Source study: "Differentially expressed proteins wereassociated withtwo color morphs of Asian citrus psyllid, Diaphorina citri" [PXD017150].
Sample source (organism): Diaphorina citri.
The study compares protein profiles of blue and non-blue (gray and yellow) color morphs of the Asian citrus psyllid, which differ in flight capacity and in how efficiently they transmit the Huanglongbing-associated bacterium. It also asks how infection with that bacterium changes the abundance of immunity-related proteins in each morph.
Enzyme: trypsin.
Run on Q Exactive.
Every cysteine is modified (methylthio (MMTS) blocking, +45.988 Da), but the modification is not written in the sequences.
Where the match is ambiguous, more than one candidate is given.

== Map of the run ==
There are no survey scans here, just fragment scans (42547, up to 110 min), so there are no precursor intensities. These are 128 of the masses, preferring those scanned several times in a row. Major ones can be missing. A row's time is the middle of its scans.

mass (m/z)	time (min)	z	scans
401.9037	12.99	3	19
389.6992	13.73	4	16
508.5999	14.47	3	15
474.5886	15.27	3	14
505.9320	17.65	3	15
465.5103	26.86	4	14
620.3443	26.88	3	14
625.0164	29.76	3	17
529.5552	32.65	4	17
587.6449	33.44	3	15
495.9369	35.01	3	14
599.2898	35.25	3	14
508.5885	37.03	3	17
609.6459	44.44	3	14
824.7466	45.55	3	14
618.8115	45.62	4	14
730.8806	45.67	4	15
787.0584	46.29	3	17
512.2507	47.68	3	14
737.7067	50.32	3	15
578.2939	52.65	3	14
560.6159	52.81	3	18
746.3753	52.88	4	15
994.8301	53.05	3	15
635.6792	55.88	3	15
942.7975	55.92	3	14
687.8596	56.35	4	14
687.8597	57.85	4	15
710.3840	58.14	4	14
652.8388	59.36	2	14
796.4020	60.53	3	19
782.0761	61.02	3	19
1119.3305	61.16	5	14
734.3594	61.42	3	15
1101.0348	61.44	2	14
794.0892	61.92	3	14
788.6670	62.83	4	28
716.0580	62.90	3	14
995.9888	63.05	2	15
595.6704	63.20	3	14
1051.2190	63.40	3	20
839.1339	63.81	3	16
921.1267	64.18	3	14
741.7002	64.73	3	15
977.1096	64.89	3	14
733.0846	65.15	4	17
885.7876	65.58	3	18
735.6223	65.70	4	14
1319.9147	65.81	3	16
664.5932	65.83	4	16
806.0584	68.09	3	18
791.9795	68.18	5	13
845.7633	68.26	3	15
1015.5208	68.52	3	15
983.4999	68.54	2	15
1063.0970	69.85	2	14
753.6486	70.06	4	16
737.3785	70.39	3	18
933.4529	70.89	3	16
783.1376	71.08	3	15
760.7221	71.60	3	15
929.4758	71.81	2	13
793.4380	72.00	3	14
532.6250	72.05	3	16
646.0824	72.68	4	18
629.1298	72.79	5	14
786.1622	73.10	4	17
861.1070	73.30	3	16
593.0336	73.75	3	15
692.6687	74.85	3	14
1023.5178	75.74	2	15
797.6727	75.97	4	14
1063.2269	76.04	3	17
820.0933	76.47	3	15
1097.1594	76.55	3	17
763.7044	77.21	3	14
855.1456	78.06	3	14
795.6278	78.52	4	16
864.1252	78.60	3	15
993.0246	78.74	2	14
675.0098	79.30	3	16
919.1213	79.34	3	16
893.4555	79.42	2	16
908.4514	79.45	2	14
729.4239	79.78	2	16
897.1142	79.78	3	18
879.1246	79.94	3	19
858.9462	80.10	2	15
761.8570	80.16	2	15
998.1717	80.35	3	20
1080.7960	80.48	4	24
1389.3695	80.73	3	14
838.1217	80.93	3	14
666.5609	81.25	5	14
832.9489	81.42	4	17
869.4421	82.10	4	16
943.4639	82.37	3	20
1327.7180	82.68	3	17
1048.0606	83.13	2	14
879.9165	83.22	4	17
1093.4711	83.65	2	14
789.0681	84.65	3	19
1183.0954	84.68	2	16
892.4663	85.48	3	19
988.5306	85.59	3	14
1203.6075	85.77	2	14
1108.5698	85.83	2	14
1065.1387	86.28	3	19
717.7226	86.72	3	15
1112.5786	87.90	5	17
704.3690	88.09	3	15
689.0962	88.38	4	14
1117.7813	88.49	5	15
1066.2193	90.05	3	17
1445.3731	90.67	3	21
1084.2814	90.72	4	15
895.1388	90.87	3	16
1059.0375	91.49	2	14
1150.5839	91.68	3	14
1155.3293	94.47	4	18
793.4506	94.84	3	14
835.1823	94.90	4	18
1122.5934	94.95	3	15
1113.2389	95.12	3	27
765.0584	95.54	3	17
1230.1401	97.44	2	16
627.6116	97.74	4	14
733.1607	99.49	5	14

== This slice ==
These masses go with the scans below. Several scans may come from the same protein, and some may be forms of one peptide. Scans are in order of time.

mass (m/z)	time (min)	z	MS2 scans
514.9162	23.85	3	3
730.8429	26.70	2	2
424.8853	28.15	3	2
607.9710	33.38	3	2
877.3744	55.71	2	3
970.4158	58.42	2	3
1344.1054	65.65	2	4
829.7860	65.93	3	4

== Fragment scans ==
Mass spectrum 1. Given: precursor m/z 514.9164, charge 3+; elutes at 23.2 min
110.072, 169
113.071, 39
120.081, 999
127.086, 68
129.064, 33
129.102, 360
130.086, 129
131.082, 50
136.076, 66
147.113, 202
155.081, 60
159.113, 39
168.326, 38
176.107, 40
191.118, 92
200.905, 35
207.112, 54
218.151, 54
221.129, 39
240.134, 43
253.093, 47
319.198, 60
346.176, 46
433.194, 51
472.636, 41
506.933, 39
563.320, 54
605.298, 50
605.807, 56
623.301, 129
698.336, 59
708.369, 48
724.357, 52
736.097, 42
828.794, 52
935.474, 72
Suggested sequence: FADHHVEGSPFTAK (near certain)
Protein: Filamin-A (LOC103518042, A0A3Q0JBD9)
Assignments: 110.072 [H immonium]; 120.081 [F immonium]; 129.102 [y1-H2O+]; 130.086 [y1-NH3+]; 147.113 [y1+]; 191.118 [a2+]; 218.151 [y2+]; 253.093 [internal DH]; 319.198 [y3+]; 346.176 [internal PFT]; 563.320 [y5+]; 605.298 [y11++]; 698.336 [y13++]; 935.474 [y9+]

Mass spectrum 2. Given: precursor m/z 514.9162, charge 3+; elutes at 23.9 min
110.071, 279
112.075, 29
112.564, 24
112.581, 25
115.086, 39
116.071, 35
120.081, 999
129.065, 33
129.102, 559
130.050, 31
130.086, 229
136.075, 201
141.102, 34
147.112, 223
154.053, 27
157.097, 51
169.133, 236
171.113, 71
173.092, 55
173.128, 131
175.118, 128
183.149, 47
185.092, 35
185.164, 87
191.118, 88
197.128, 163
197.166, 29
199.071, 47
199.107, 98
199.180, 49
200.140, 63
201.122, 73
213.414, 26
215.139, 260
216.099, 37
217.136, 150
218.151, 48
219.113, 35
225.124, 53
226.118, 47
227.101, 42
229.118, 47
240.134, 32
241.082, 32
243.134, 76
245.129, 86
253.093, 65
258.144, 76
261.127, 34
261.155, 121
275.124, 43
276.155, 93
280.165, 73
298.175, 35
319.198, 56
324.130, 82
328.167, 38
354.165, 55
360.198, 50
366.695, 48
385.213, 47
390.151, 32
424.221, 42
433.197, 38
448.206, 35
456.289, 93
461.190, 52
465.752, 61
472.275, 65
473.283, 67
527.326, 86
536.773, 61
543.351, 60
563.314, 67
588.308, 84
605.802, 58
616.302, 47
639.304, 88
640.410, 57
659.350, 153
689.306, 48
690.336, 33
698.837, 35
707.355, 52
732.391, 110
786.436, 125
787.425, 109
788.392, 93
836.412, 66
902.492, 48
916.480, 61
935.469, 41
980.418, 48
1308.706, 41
Same precursor as scan 1. Recurring here: scan 1's y1+, y2+, y3+, y5+ and y9+.
Suggested sequence: FADHHVEGSPFTAK (near certain)
Protein: Filamin-A (LOC103518042, A0A3Q0JBD9)
Assignments: 110.071 [H immonium]; 120.081 [F immonium]; 129.102 [y1-H2O+]; 130.086 [y1-NH3+]; 147.112 [y1+]; 191.118 [a2+]; 200.140 [y2-H2O+]; 201.122 [y2-NH3+]; 218.151 [y2+]; 219.113 [b2+]; 225.124 [y4-NH3++]; 227.101 [b4-H2O++]; 319.198 [y3+]; 324.130 [internal ADH]; 354.165 [b6++]; 390.151 [internal DHH]; 461.190 [internal ADHH]; 536.773 [y10++]; 563.314 [y5+]; 689.306 [b6-H2O+]; 690.336 [y7-NH3+]; 836.412 [y8+]; 935.469 [y9+]; 980.418 [b9+]

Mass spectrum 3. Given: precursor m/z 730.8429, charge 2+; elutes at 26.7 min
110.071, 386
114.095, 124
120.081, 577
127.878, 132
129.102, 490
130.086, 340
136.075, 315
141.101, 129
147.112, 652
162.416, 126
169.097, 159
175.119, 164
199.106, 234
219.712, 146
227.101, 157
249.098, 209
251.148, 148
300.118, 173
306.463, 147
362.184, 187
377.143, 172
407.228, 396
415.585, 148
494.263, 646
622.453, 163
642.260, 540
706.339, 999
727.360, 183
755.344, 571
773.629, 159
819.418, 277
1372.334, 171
Suggested sequence: FNDQHIPDSPYK (near certain)
Protein: Filamin-A (LOC103518042, A0A3Q0JBD9)
Assignments: 110.071 [H immonium]; 120.081 [F immonium]; 129.102 [y1-H2O+]; 130.086 [y1-NH3+]; 136.075 [Y immonium]; 147.112 [y1+]; 251.148 [internal HI]; 300.118 [internal PDS]; 377.143 [b3+]; 407.228 [y3+]; 494.263 [y4+]; 642.260 [b5+]; 706.339 [y6+]; 755.344 [b6+]; 819.418 [y7+]

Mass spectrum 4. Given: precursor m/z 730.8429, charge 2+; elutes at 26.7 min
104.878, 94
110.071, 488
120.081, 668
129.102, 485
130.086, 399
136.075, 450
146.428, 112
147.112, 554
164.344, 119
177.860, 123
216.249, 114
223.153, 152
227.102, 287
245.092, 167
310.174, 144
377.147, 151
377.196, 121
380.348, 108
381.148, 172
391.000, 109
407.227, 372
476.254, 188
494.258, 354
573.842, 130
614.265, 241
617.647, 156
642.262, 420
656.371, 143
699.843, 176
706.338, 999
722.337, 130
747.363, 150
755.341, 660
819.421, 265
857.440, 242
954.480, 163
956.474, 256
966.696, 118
Same precursor as scan 3 and at about the same time. Shared peaks include that scan's b3+, b5+, b6+, y1+, y3+, y4+, y6+ and y7+.
Suggested sequence: FNDQHIPDSPYK (near certain)
Protein: Filamin-A (LOC103518042, A0A3Q0JBD9)
Assignments: 110.071 [H immonium]; 120.081 [F immonium]; 129.102 [y1-H2O+]; 130.086 [y1-NH3+]; 136.075 [Y immonium]; 147.112 [y1+]; 245.092 [b2-NH3+]; 310.174 [y2+]; 377.147 [b3+]; 381.148 [internal DQH]; 407.227 [y3+]; 494.258 [y4+]; 614.265 [a5+]; 642.262 [b5+]; 706.338 [y6+]; 755.341 [b6+]; 819.421 [y7+]; 956.474 [y8+]

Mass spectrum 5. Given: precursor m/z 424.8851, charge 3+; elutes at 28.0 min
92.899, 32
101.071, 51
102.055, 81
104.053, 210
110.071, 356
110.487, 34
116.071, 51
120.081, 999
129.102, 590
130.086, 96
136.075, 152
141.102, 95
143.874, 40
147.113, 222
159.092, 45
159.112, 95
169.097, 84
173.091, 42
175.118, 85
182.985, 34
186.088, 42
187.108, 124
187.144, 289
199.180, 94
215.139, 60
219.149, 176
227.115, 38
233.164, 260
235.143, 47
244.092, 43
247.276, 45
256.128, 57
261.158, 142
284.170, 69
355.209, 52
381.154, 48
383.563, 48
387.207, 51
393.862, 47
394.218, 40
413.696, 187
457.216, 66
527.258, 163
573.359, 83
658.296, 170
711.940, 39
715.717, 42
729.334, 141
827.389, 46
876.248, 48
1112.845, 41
Suggested sequence: LFVSPAMGDAHK (near certain)
Protein: Filamin-A (LOC103518042, A0A3Q0JBD9)
Assignments: 104.053 [M immonium]; 110.071 [H immonium]; 120.081 [F immonium]; 129.102 [y1-H2O+]; 130.086 [y1-NH3+]; 141.102 [internal PA-CO]; 147.113 [y1+]; 159.112 [internal VS-CO]; 169.097 [internal PA]; 187.108 [internal VS]; 233.164 [a2+]; 244.092 [internal GDA]; 256.128 [internal SPA]; 261.158 [b2+]; 284.170 [y2+]; 355.209 [y3+]; 381.154 [internal GDAH]; 413.696 [y8++]; 457.216 [y9++]; 527.258 [y5+]; 658.296 [y6+]; 729.334 [y7+]

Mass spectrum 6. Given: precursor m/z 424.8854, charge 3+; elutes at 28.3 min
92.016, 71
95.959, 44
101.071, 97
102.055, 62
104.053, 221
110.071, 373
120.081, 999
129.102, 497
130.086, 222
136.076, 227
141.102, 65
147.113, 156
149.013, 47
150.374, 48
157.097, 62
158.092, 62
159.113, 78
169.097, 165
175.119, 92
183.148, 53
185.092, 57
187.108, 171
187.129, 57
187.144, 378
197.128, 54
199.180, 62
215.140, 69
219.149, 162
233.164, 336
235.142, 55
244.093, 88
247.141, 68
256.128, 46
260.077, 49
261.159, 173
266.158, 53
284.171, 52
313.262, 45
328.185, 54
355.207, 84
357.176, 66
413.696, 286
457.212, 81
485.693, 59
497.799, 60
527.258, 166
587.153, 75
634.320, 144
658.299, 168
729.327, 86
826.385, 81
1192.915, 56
Same precursor as scan 5 and at about the same time. The peaks in common include scan 5's y1+, y2+, y3+, y5+, y6+, y7+, y8++ and y9++.
Suggested sequence: LFVSPAMGDAHK (near certain)
Protein: Filamin-A (LOC103518042, A0A3Q0JBD9)
Assignments: 104.053 [M immonium]; 110.071 [H immonium]; 120.081 [F immonium]; 129.102 [y1-H2O+]; 130.086 [y1-NH3+]; 141.102 [internal PA-CO]; 147.113 [y1+]; 157.097 [internal SP-CO]; 159.113 [internal VS-CO]; 169.097 [internal PA]; 185.092 [internal SP]; 187.108 [internal VS]; 219.149 [internal FV-CO]; 233.164 [a2+]; 244.093 [internal GDA]; 247.141 [internal FV]; 256.128 [internal SPA]; 261.159 [b2+]; 284.171 [y2+]; 355.207 [y3+]; 413.696 [y8++]; 457.212 [y9++]; 527.258 [y5+]; 658.299 [y6+]; 729.327 [y7+]; 826.385 [y8+]

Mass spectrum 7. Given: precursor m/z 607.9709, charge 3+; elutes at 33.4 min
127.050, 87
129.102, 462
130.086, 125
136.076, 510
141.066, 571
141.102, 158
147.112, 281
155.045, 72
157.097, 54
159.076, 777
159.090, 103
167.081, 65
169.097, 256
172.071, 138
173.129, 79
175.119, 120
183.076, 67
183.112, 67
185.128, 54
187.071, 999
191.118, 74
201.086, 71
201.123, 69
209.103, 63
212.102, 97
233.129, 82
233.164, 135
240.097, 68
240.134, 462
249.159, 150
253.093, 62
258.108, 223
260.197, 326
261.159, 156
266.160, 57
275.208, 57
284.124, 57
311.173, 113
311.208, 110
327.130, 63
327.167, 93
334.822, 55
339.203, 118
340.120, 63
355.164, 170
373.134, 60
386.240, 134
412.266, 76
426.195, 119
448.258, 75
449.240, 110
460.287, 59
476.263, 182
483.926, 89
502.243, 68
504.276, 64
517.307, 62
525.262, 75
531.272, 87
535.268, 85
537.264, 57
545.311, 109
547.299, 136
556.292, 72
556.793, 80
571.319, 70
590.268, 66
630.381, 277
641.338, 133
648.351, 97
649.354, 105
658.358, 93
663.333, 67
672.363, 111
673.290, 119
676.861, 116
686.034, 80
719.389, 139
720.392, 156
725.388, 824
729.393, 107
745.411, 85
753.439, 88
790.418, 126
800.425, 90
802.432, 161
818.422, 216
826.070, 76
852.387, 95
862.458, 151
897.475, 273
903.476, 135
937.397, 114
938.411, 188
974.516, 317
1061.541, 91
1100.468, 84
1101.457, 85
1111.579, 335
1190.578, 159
Suggested sequence: GEADPAAVHATGN(deam)GLAEIK (near certain)
Protein: Filamin-A (LOC103518042, A0A3Q0JBD9)
Assignments: 129.102 [y1-H2O+]; 130.086 [y1-NH3+]; 147.112 [y1+]; 159.076 [a2+]; 187.071 [b2+]; 240.097 [b3-H2O+]; 240.134 [internal PAA]; 258.108 [b3+]; 260.197 [y2+]; 284.124 [internal ADP]; 339.203 [internal PAAV]; 355.164 [internal ADPA]; 373.134 [b4+]; 476.263 [internal PAAVH]; 547.299 [internal PAAVHA]; 556.292 [y11++]; 556.793 [y11++ iso1]; 630.381 [y6+]; 641.338 [y13++]; 676.861 [y14++]; 725.388 [y15++]; 745.411 [y7+]; 802.432 [y8+]; 818.422 [y17++]; 903.476 [y9+]; 974.516 [y10+]; 1111.579 [y11+]

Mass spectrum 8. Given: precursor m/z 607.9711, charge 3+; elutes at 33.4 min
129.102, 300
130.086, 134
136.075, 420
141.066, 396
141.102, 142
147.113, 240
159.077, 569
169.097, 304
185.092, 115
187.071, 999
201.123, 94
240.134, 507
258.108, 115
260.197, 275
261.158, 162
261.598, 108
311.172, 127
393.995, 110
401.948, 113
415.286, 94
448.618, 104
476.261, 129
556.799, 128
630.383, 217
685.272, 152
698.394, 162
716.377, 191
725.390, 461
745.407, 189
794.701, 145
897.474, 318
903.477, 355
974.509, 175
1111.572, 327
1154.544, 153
The same precursor as scan 7 and at about the same time. Shared peaks include that scan's y1+, y2+, y6+, y7+, y9+, y10+, y11+ and y15++.
Suggested sequence: GEADPAAVHATGN(deam)GLAEIK (near certain)
Protein: Filamin-A (LOC103518042, A0A3Q0JBD9)
Assignments: 129.102 [y1-H2O+]; 130.086 [y1-NH3+]; 141.102 [internal PA-CO]; 147.113 [y1+]; 159.077 [a2+]; 169.097 [internal PA]; 187.071 [b2+]; 240.134 [internal PAA]; 258.108 [b3+]; 260.197 [y2+]; 476.261 [internal PAAVH]; 630.383 [y6+]; 716.377 [y15-H2O++]; 725.390 [y15++]; 745.407 [y7+]; 903.477 [y9+]; 974.509 [y10+]; 1111.572 [y11+]

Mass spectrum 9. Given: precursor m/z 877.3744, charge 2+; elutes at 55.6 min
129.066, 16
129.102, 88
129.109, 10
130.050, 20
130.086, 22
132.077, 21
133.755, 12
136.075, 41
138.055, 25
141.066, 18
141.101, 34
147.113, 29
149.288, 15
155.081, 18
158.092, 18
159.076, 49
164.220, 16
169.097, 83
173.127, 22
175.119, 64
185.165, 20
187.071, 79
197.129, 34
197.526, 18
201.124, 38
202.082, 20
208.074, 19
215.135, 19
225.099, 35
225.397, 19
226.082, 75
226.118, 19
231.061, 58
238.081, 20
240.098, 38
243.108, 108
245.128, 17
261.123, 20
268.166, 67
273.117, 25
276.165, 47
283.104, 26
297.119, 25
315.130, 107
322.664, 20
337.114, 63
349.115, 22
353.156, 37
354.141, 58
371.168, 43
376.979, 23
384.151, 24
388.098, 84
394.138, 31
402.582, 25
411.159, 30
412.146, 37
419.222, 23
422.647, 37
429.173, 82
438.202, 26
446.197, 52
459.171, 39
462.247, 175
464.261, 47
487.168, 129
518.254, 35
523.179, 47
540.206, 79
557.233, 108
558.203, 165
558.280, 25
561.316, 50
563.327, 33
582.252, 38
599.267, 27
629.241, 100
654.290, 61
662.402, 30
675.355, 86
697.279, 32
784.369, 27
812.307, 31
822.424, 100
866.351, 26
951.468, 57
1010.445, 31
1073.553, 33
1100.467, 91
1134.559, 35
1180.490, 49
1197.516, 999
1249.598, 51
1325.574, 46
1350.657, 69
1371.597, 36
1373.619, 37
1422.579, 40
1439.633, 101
Suggested sequence: GEQNQPCEFNVWTR (near certain)
Protein: Filamin-A (LOC103518042, A0A3Q0JBD9)
Assignments: 158.092 [y1-NH3+]; 159.076 [a2+]; 175.119 [y1+]; 187.071 [b2+]; 226.118 [internal QP]; 243.108 [internal QN]; 276.165 [y2+]; 297.119 [b3-H2O+]; 315.130 [b3+]; 371.168 [internal QNQ]; 411.159 [b4-H2O+]; 412.146 [b4-NH3+]; 429.173 [b4+]; 462.247 [y3+]; 540.206 [b5-NH3+]; 557.233 [b5+]; 561.316 [y4+]; 599.267 [y9++]; 654.290 [b6+]; 675.355 [y5+]; 822.424 [y6+]; 951.468 [y7+]; 1100.467 [y8+]; 1180.490 [y9-NH3+]; 1197.516 [y9+]; 1325.574 [y10+]; 1422.579 [y11-NH3+]; 1439.633 [y11+]

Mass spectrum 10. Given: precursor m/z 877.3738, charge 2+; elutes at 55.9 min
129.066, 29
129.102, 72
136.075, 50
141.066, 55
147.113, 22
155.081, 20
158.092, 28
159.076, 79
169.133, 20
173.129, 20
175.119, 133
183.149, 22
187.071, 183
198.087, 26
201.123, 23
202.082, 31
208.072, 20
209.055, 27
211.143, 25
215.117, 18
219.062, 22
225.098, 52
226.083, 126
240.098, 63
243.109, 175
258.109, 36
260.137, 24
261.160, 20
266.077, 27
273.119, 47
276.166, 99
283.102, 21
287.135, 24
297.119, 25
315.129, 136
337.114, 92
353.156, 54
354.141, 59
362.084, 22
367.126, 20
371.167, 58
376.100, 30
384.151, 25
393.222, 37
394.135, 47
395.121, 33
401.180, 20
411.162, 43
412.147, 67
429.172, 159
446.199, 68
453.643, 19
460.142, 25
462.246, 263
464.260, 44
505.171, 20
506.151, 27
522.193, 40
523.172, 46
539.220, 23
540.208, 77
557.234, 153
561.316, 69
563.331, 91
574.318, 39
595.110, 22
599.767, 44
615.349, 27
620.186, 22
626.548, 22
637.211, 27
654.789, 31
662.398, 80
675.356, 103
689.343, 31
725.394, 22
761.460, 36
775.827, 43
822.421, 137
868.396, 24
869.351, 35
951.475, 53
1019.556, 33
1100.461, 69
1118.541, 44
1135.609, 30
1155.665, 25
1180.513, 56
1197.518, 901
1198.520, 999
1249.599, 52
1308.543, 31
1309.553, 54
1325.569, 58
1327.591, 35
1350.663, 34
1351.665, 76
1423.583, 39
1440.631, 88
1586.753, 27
Same precursor as scan 9 and at about the same time. The peaks in common include scan 9's y3+, y4+, y5+, y6+, y7+, y8+, y9+ and y10+.
Suggested sequence: GEQNQPCEFNVWTR (near certain)
Protein: Filamin-A (LOC103518042, A0A3Q0JBD9)
Assignments: 158.092 [y1-NH3+]; 159.076 [a2+]; 175.119 [y1+]; 187.071 [b2+]; 240.098 [internal EQ-H2O]; 243.109 [internal QN]; 258.109 [internal EQ]; 276.166 [y2+]; 287.135 [a3+]; 297.119 [b3-H2O+]; 315.129 [b3+]; 371.167 [internal QNQ]; 376.100 [internal PCE]; 401.180 [a4+]; 411.162 [b4-H2O+]; 412.147 [b4-NH3+]; 429.172 [b4+]; 462.246 [y3+]; 539.220 [b5-H2O+]; 540.208 [b5-NH3+]; 557.234 [b5+]; 561.316 [y4+]; 637.211 [internal PCEFN]; 675.356 [y5+]; 775.827 [y12-NH3++]; 822.421 [y6+]; 951.475 [y7+]; 1100.461 [y8+]; 1197.518 [y9+]; 1198.520 [y9+ iso1]; 1308.543 [y10-NH3+]; 1325.569 [y10+]

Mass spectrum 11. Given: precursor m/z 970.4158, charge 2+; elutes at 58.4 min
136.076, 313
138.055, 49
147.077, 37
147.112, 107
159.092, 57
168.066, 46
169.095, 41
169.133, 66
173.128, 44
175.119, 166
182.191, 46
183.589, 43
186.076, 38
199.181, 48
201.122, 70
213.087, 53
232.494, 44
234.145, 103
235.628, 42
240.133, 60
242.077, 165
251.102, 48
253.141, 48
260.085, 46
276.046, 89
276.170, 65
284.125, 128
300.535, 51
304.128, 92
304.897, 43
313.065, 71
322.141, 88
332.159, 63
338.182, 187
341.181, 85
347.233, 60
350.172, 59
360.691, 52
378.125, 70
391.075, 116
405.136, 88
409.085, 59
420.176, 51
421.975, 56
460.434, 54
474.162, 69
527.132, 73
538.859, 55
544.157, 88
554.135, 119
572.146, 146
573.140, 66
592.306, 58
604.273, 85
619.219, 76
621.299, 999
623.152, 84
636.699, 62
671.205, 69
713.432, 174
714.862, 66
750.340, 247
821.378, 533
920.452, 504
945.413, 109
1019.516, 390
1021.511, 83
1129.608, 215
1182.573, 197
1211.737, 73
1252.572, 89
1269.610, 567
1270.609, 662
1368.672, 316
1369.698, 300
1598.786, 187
Suggested sequence: DGSCYVSYVVAEPGEYR (near certain)
Protein: Filamin-A (LOC103518042, A0A3Q0JBD9)
Assignments: 136.076 [Y immonium]; 175.119 [y1+]; 242.077 [b3-H2O+]; 251.102 [internal SY]; 260.085 [b3+]; 284.125 [internal EPG]; 313.065 [internal CY]; 332.159 [internal YVS-H2O]; 338.182 [y2+]; 350.172 [internal YVS]; 391.075 [b4-H2O+]; 409.085 [b4+]; 554.135 [b5-H2O+]; 572.146 [b5+]; 604.273 [y5-NH3+]; 621.299 [y5+]; 750.340 [y6+]; 821.378 [y7+]; 920.452 [y8+]; 1019.516 [y9+]; 1182.573 [y10+]; 1252.572 [y11-NH3+]; 1269.610 [y11+]; 1270.609 [y11+ iso1]; 1368.672 [y12+]

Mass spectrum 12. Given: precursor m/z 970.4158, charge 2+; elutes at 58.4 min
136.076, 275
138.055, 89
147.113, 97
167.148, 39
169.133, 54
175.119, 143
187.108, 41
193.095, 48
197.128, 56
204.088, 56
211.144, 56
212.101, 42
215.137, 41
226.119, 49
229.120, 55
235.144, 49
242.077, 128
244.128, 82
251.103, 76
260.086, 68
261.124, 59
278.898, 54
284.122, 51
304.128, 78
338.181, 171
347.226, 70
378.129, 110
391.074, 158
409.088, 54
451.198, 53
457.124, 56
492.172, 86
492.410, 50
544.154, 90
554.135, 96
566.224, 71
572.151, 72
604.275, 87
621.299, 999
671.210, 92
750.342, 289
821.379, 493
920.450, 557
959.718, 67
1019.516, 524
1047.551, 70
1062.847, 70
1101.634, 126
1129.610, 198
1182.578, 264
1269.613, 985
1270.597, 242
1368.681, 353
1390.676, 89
Same precursor as scan 11 and at about the same time. The peaks in common include that scan's y5+, y6+, y7+, y8+, y9+, y10+, y11+ and y12+.
Suggested sequence: DGSCYVSYVVAEPGEYR (near certain)
Protein: Filamin-A (LOC103518042, A0A3Q0JBD9)
Assignments: 136.076 [Y immonium]; 175.119 [y1+]; 187.108 [internal VS]; 242.077 [b3-H2O+]; 251.103 [internal SY]; 260.086 [b3+]; 284.122 [internal EPG]; 338.181 [y2+]; 391.074 [b4-H2O+]; 409.088 [b4+]; 457.124 [internal GSCY]; 544.154 [a5+]; 554.135 [b5-H2O+]; 572.151 [b5+]; 604.275 [y5-NH3+]; 621.299 [y5+]; 671.210 [b6+]; 750.342 [y6+]; 821.379 [y7+]; 920.450 [y8+]; 1019.516 [y9+]; 1182.578 [y10+]; 1269.613 [y11+]; 1368.681 [y12+]

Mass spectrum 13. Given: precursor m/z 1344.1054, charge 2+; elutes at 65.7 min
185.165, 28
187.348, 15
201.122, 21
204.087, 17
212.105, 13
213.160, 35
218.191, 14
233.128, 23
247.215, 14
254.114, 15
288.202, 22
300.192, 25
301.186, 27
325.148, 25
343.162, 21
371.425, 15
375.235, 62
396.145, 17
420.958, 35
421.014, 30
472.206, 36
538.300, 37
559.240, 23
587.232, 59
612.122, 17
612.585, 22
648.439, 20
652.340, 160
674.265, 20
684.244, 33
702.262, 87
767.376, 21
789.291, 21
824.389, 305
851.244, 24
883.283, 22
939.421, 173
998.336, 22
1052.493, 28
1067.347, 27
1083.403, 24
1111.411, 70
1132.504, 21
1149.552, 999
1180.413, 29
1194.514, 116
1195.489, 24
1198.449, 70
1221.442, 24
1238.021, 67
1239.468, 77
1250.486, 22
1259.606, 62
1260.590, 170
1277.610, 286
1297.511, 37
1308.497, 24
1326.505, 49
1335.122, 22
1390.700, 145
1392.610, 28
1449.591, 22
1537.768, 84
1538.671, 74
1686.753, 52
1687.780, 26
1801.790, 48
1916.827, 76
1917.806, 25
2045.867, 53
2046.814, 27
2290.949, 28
Suggested sequence: VISPSGTEDDCFIQPIDGDNYSIR (near certain)
Protein: Filamin-A (LOC103518042, A0A3Q0JBD9)
Assignments: 185.165 [a2+]; 201.122 [internal IS]; 213.160 [b2+]; 288.202 [y2+]; 300.192 [b3+]; 343.162 [internal PSGT]; 375.235 [y3+]; 472.206 [internal PSGTE]; 538.300 [y4+]; 587.232 [internal PSGTED]; 652.340 [y5+]; 767.376 [y6+]; 824.389 [y7+]; 939.421 [y8+]; 1052.493 [y9+]; 1149.552 [y10+]; 1194.514 [y21++]; 1238.021 [y22++]; 1259.606 [y11-H2O+]; 1260.590 [y11-NH3+]; 1277.610 [y11+]; 1297.511 [b12+]; 1335.122 [precursor-H2O++]; 1390.700 [y12+]; 1537.768 [y13+]; 1538.671 [b14+]; 1686.753 [y14+]; 1801.790 [y15+]; 1916.827 [y16+]; 2045.867 [y17+]; 2290.949 [y20+]

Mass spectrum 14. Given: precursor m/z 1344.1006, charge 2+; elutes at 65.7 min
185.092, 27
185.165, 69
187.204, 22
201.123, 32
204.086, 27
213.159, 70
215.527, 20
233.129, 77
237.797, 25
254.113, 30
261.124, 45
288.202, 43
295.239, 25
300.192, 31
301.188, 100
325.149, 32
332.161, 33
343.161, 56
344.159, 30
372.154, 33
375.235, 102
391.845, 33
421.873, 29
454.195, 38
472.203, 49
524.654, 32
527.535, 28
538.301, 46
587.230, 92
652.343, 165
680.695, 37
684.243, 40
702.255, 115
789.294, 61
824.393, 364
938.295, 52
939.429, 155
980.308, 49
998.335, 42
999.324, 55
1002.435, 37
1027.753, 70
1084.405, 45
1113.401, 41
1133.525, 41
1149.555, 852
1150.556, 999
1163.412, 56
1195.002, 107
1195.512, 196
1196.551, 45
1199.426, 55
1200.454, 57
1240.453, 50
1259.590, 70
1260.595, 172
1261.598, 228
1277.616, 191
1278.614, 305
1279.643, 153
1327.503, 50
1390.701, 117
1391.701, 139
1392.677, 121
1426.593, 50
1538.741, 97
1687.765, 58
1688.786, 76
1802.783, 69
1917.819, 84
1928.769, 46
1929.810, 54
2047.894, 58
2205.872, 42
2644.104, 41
The same precursor as scan 13 and at about the same time. Recurring here: that scan's y3+, y4+, y5+, y7+, y8+, y10+, y11+ and y12+.
Suggested sequence: VISPSGTEDDCFIQPIDGDNYSIR (very likely)
Protein: Filamin-A (LOC103518042, A0A3Q0JBD9)
Assignments: 185.165 [a2+]; 213.159 [b2+]; 288.202 [y2+]; 300.192 [b3+]; 343.161 [internal PSGT]; 375.235 [y3+]; 472.203 [internal PSGTE]; 538.301 [y4+]; 587.230 [internal PSGTED]; 652.343 [y5+]; 824.393 [y7+]; 939.429 [y8+]; 1149.555 [y10+]; 1150.556 [y10+ iso1]; 1259.590 [y11-H2O+]; 1260.595 [y11-NH3+]; 1261.598 [y11-NH3+ iso1]; 1277.616 [y11+]; 1390.701 [y12+]; 1391.701 [y12+ iso1]

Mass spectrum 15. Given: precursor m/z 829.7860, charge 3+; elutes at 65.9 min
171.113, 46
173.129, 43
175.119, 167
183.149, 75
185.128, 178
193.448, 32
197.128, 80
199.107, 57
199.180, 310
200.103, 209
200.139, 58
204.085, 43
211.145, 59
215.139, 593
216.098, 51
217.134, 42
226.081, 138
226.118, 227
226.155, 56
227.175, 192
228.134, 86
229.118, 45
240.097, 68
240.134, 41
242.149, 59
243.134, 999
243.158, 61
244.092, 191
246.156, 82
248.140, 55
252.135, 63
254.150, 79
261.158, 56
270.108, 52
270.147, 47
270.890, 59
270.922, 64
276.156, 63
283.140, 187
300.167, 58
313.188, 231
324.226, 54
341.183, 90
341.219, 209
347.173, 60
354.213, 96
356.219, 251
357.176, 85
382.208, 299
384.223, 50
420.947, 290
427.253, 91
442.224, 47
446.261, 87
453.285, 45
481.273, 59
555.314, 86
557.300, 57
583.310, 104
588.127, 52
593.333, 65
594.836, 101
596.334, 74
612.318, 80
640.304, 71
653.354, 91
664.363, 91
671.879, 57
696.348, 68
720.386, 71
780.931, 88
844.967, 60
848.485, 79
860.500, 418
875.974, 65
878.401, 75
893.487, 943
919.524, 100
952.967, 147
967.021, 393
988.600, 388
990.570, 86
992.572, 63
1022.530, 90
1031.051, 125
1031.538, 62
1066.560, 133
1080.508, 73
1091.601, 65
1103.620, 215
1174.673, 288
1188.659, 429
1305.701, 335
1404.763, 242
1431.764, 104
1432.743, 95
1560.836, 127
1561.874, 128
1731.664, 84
Suggested sequence: LEIAQFPQGVVMADKPTQFLVR (near certain)
Protein: Filamin-A (LOC103518042, A0A3Q0JBD9)
Assignments: 171.113 [internal PT-CO]; 175.119 [y1+]; 185.128 [internal IA]; 199.107 [internal PT]; 200.103 [internal AQ]; 215.139 [a2+]; 226.118 [internal PQ]; 226.155 [internal KP]; 243.134 [b2+]; 261.158 [internal FL]; 283.140 [internal PQG]; 313.188 [internal IAQ]; 341.183 [internal DKP]; 347.173 [internal AQF]; 356.219 [b3+]; 382.208 [internal PQGV]; 384.223 [internal QGVV]; 427.253 [b4+]; 481.273 [internal PQGVV]; 555.314 [b5+]; 612.318 [internal PQGVVM]; 653.354 [y11++]; 780.931 [y14++]; 844.967 [y15++]; 860.500 [y7+]; 893.487 [y16++]; 967.021 [y17++]; 988.600 [y8+]; 1022.530 [y18-NH3++]; 1031.051 [y18++]; 1066.560 [y19++]; 1103.620 [y9+]; 1174.673 [y10+]; 1305.701 [y11+]; 1404.763 [y12+]; 1560.836 [y14+]

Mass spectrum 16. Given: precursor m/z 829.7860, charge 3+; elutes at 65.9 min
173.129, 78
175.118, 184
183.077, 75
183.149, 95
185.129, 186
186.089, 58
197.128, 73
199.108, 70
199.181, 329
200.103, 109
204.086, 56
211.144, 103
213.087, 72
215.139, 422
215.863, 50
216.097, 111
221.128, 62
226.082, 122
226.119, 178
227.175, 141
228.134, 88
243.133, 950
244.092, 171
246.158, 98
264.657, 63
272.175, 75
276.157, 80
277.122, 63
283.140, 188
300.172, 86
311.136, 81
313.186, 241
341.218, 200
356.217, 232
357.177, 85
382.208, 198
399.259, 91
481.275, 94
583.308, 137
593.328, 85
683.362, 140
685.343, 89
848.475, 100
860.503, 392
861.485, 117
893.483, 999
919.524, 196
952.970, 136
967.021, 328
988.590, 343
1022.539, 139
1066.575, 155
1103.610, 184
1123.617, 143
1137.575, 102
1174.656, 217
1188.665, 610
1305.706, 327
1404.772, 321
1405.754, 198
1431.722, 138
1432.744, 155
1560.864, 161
Same precursor as scan 15 and at about the same time. The peaks in common include scan 15's y9+, y10+, y11+, y12+, y14+, y16++, y17++ and y19++.
Suggested sequence: LEIAQFPQGVVMADKPTQFLVR (near certain)
Protein: Filamin-A (LOC103518042, A0A3Q0JBD9)
Assignments: 175.118 [y1+]; 185.129 [internal IA]; 199.108 [internal PT]; 200.103 [internal AQ]; 215.139 [a2+]; 226.119 [internal PQ]; 243.133 [b2+]; 283.140 [internal PQG]; 313.186 [internal IAQ]; 356.217 [b3+]; 382.208 [internal PQGV]; 481.275 [internal PQGVV]; 685.343 [b6-NH3+]; 860.503 [y7+]; 893.483 [y16++]; 967.021 [y17++]; 988.590 [y8+]; 1022.539 [y18-NH3++]; 1066.575 [y19++]; 1103.610 [y9+]; 1174.656 [y10+]; 1305.706 [y11+]; 1404.772 [y12+]; 1560.864 [y14+]

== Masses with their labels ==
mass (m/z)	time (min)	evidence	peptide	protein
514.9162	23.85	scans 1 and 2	FADHHVEGSPFTAK	Filamin-A (A0A3Q0JBD9)
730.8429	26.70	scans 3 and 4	FNDQHIPDSPYK	Filamin-A (A0A3Q0JBD9)
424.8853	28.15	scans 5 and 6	LFVSPAMGDAHK	Filamin-A (A0A3Q0JBD9)
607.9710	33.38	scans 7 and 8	GEADPAAVHATGN(deam)GLAEIK	Filamin-A (A0A3Q0JBD9)
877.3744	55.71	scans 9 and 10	GEQNQPCEFNVWTR	Filamin-A (A0A3Q0JBD9)
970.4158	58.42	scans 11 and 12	DGSCYVSYVVAEPGEYR	Filamin-A (A0A3Q0JBD9)
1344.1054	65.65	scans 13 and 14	VISPSGTEDDCFIQPIDGDNYSIR	Filamin-A (A0A3Q0JBD9)
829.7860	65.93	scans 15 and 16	LEIAQFPQGVVMADKPTQFLVR	Filamin-A (A0A3Q0JBD9)

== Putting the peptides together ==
- Scans 1, 2, 3, 4, 5, 6, 7, 8, 9, 10, 11, 12, 13, 14, 15 and 16: 8 peptides of Filamin-A (LOC103518042, A0A3Q0JBD9). These scans cover residues 91-104, 224-237, 263-279, 284-329, 341-364 and 396-414 of its 616 residues.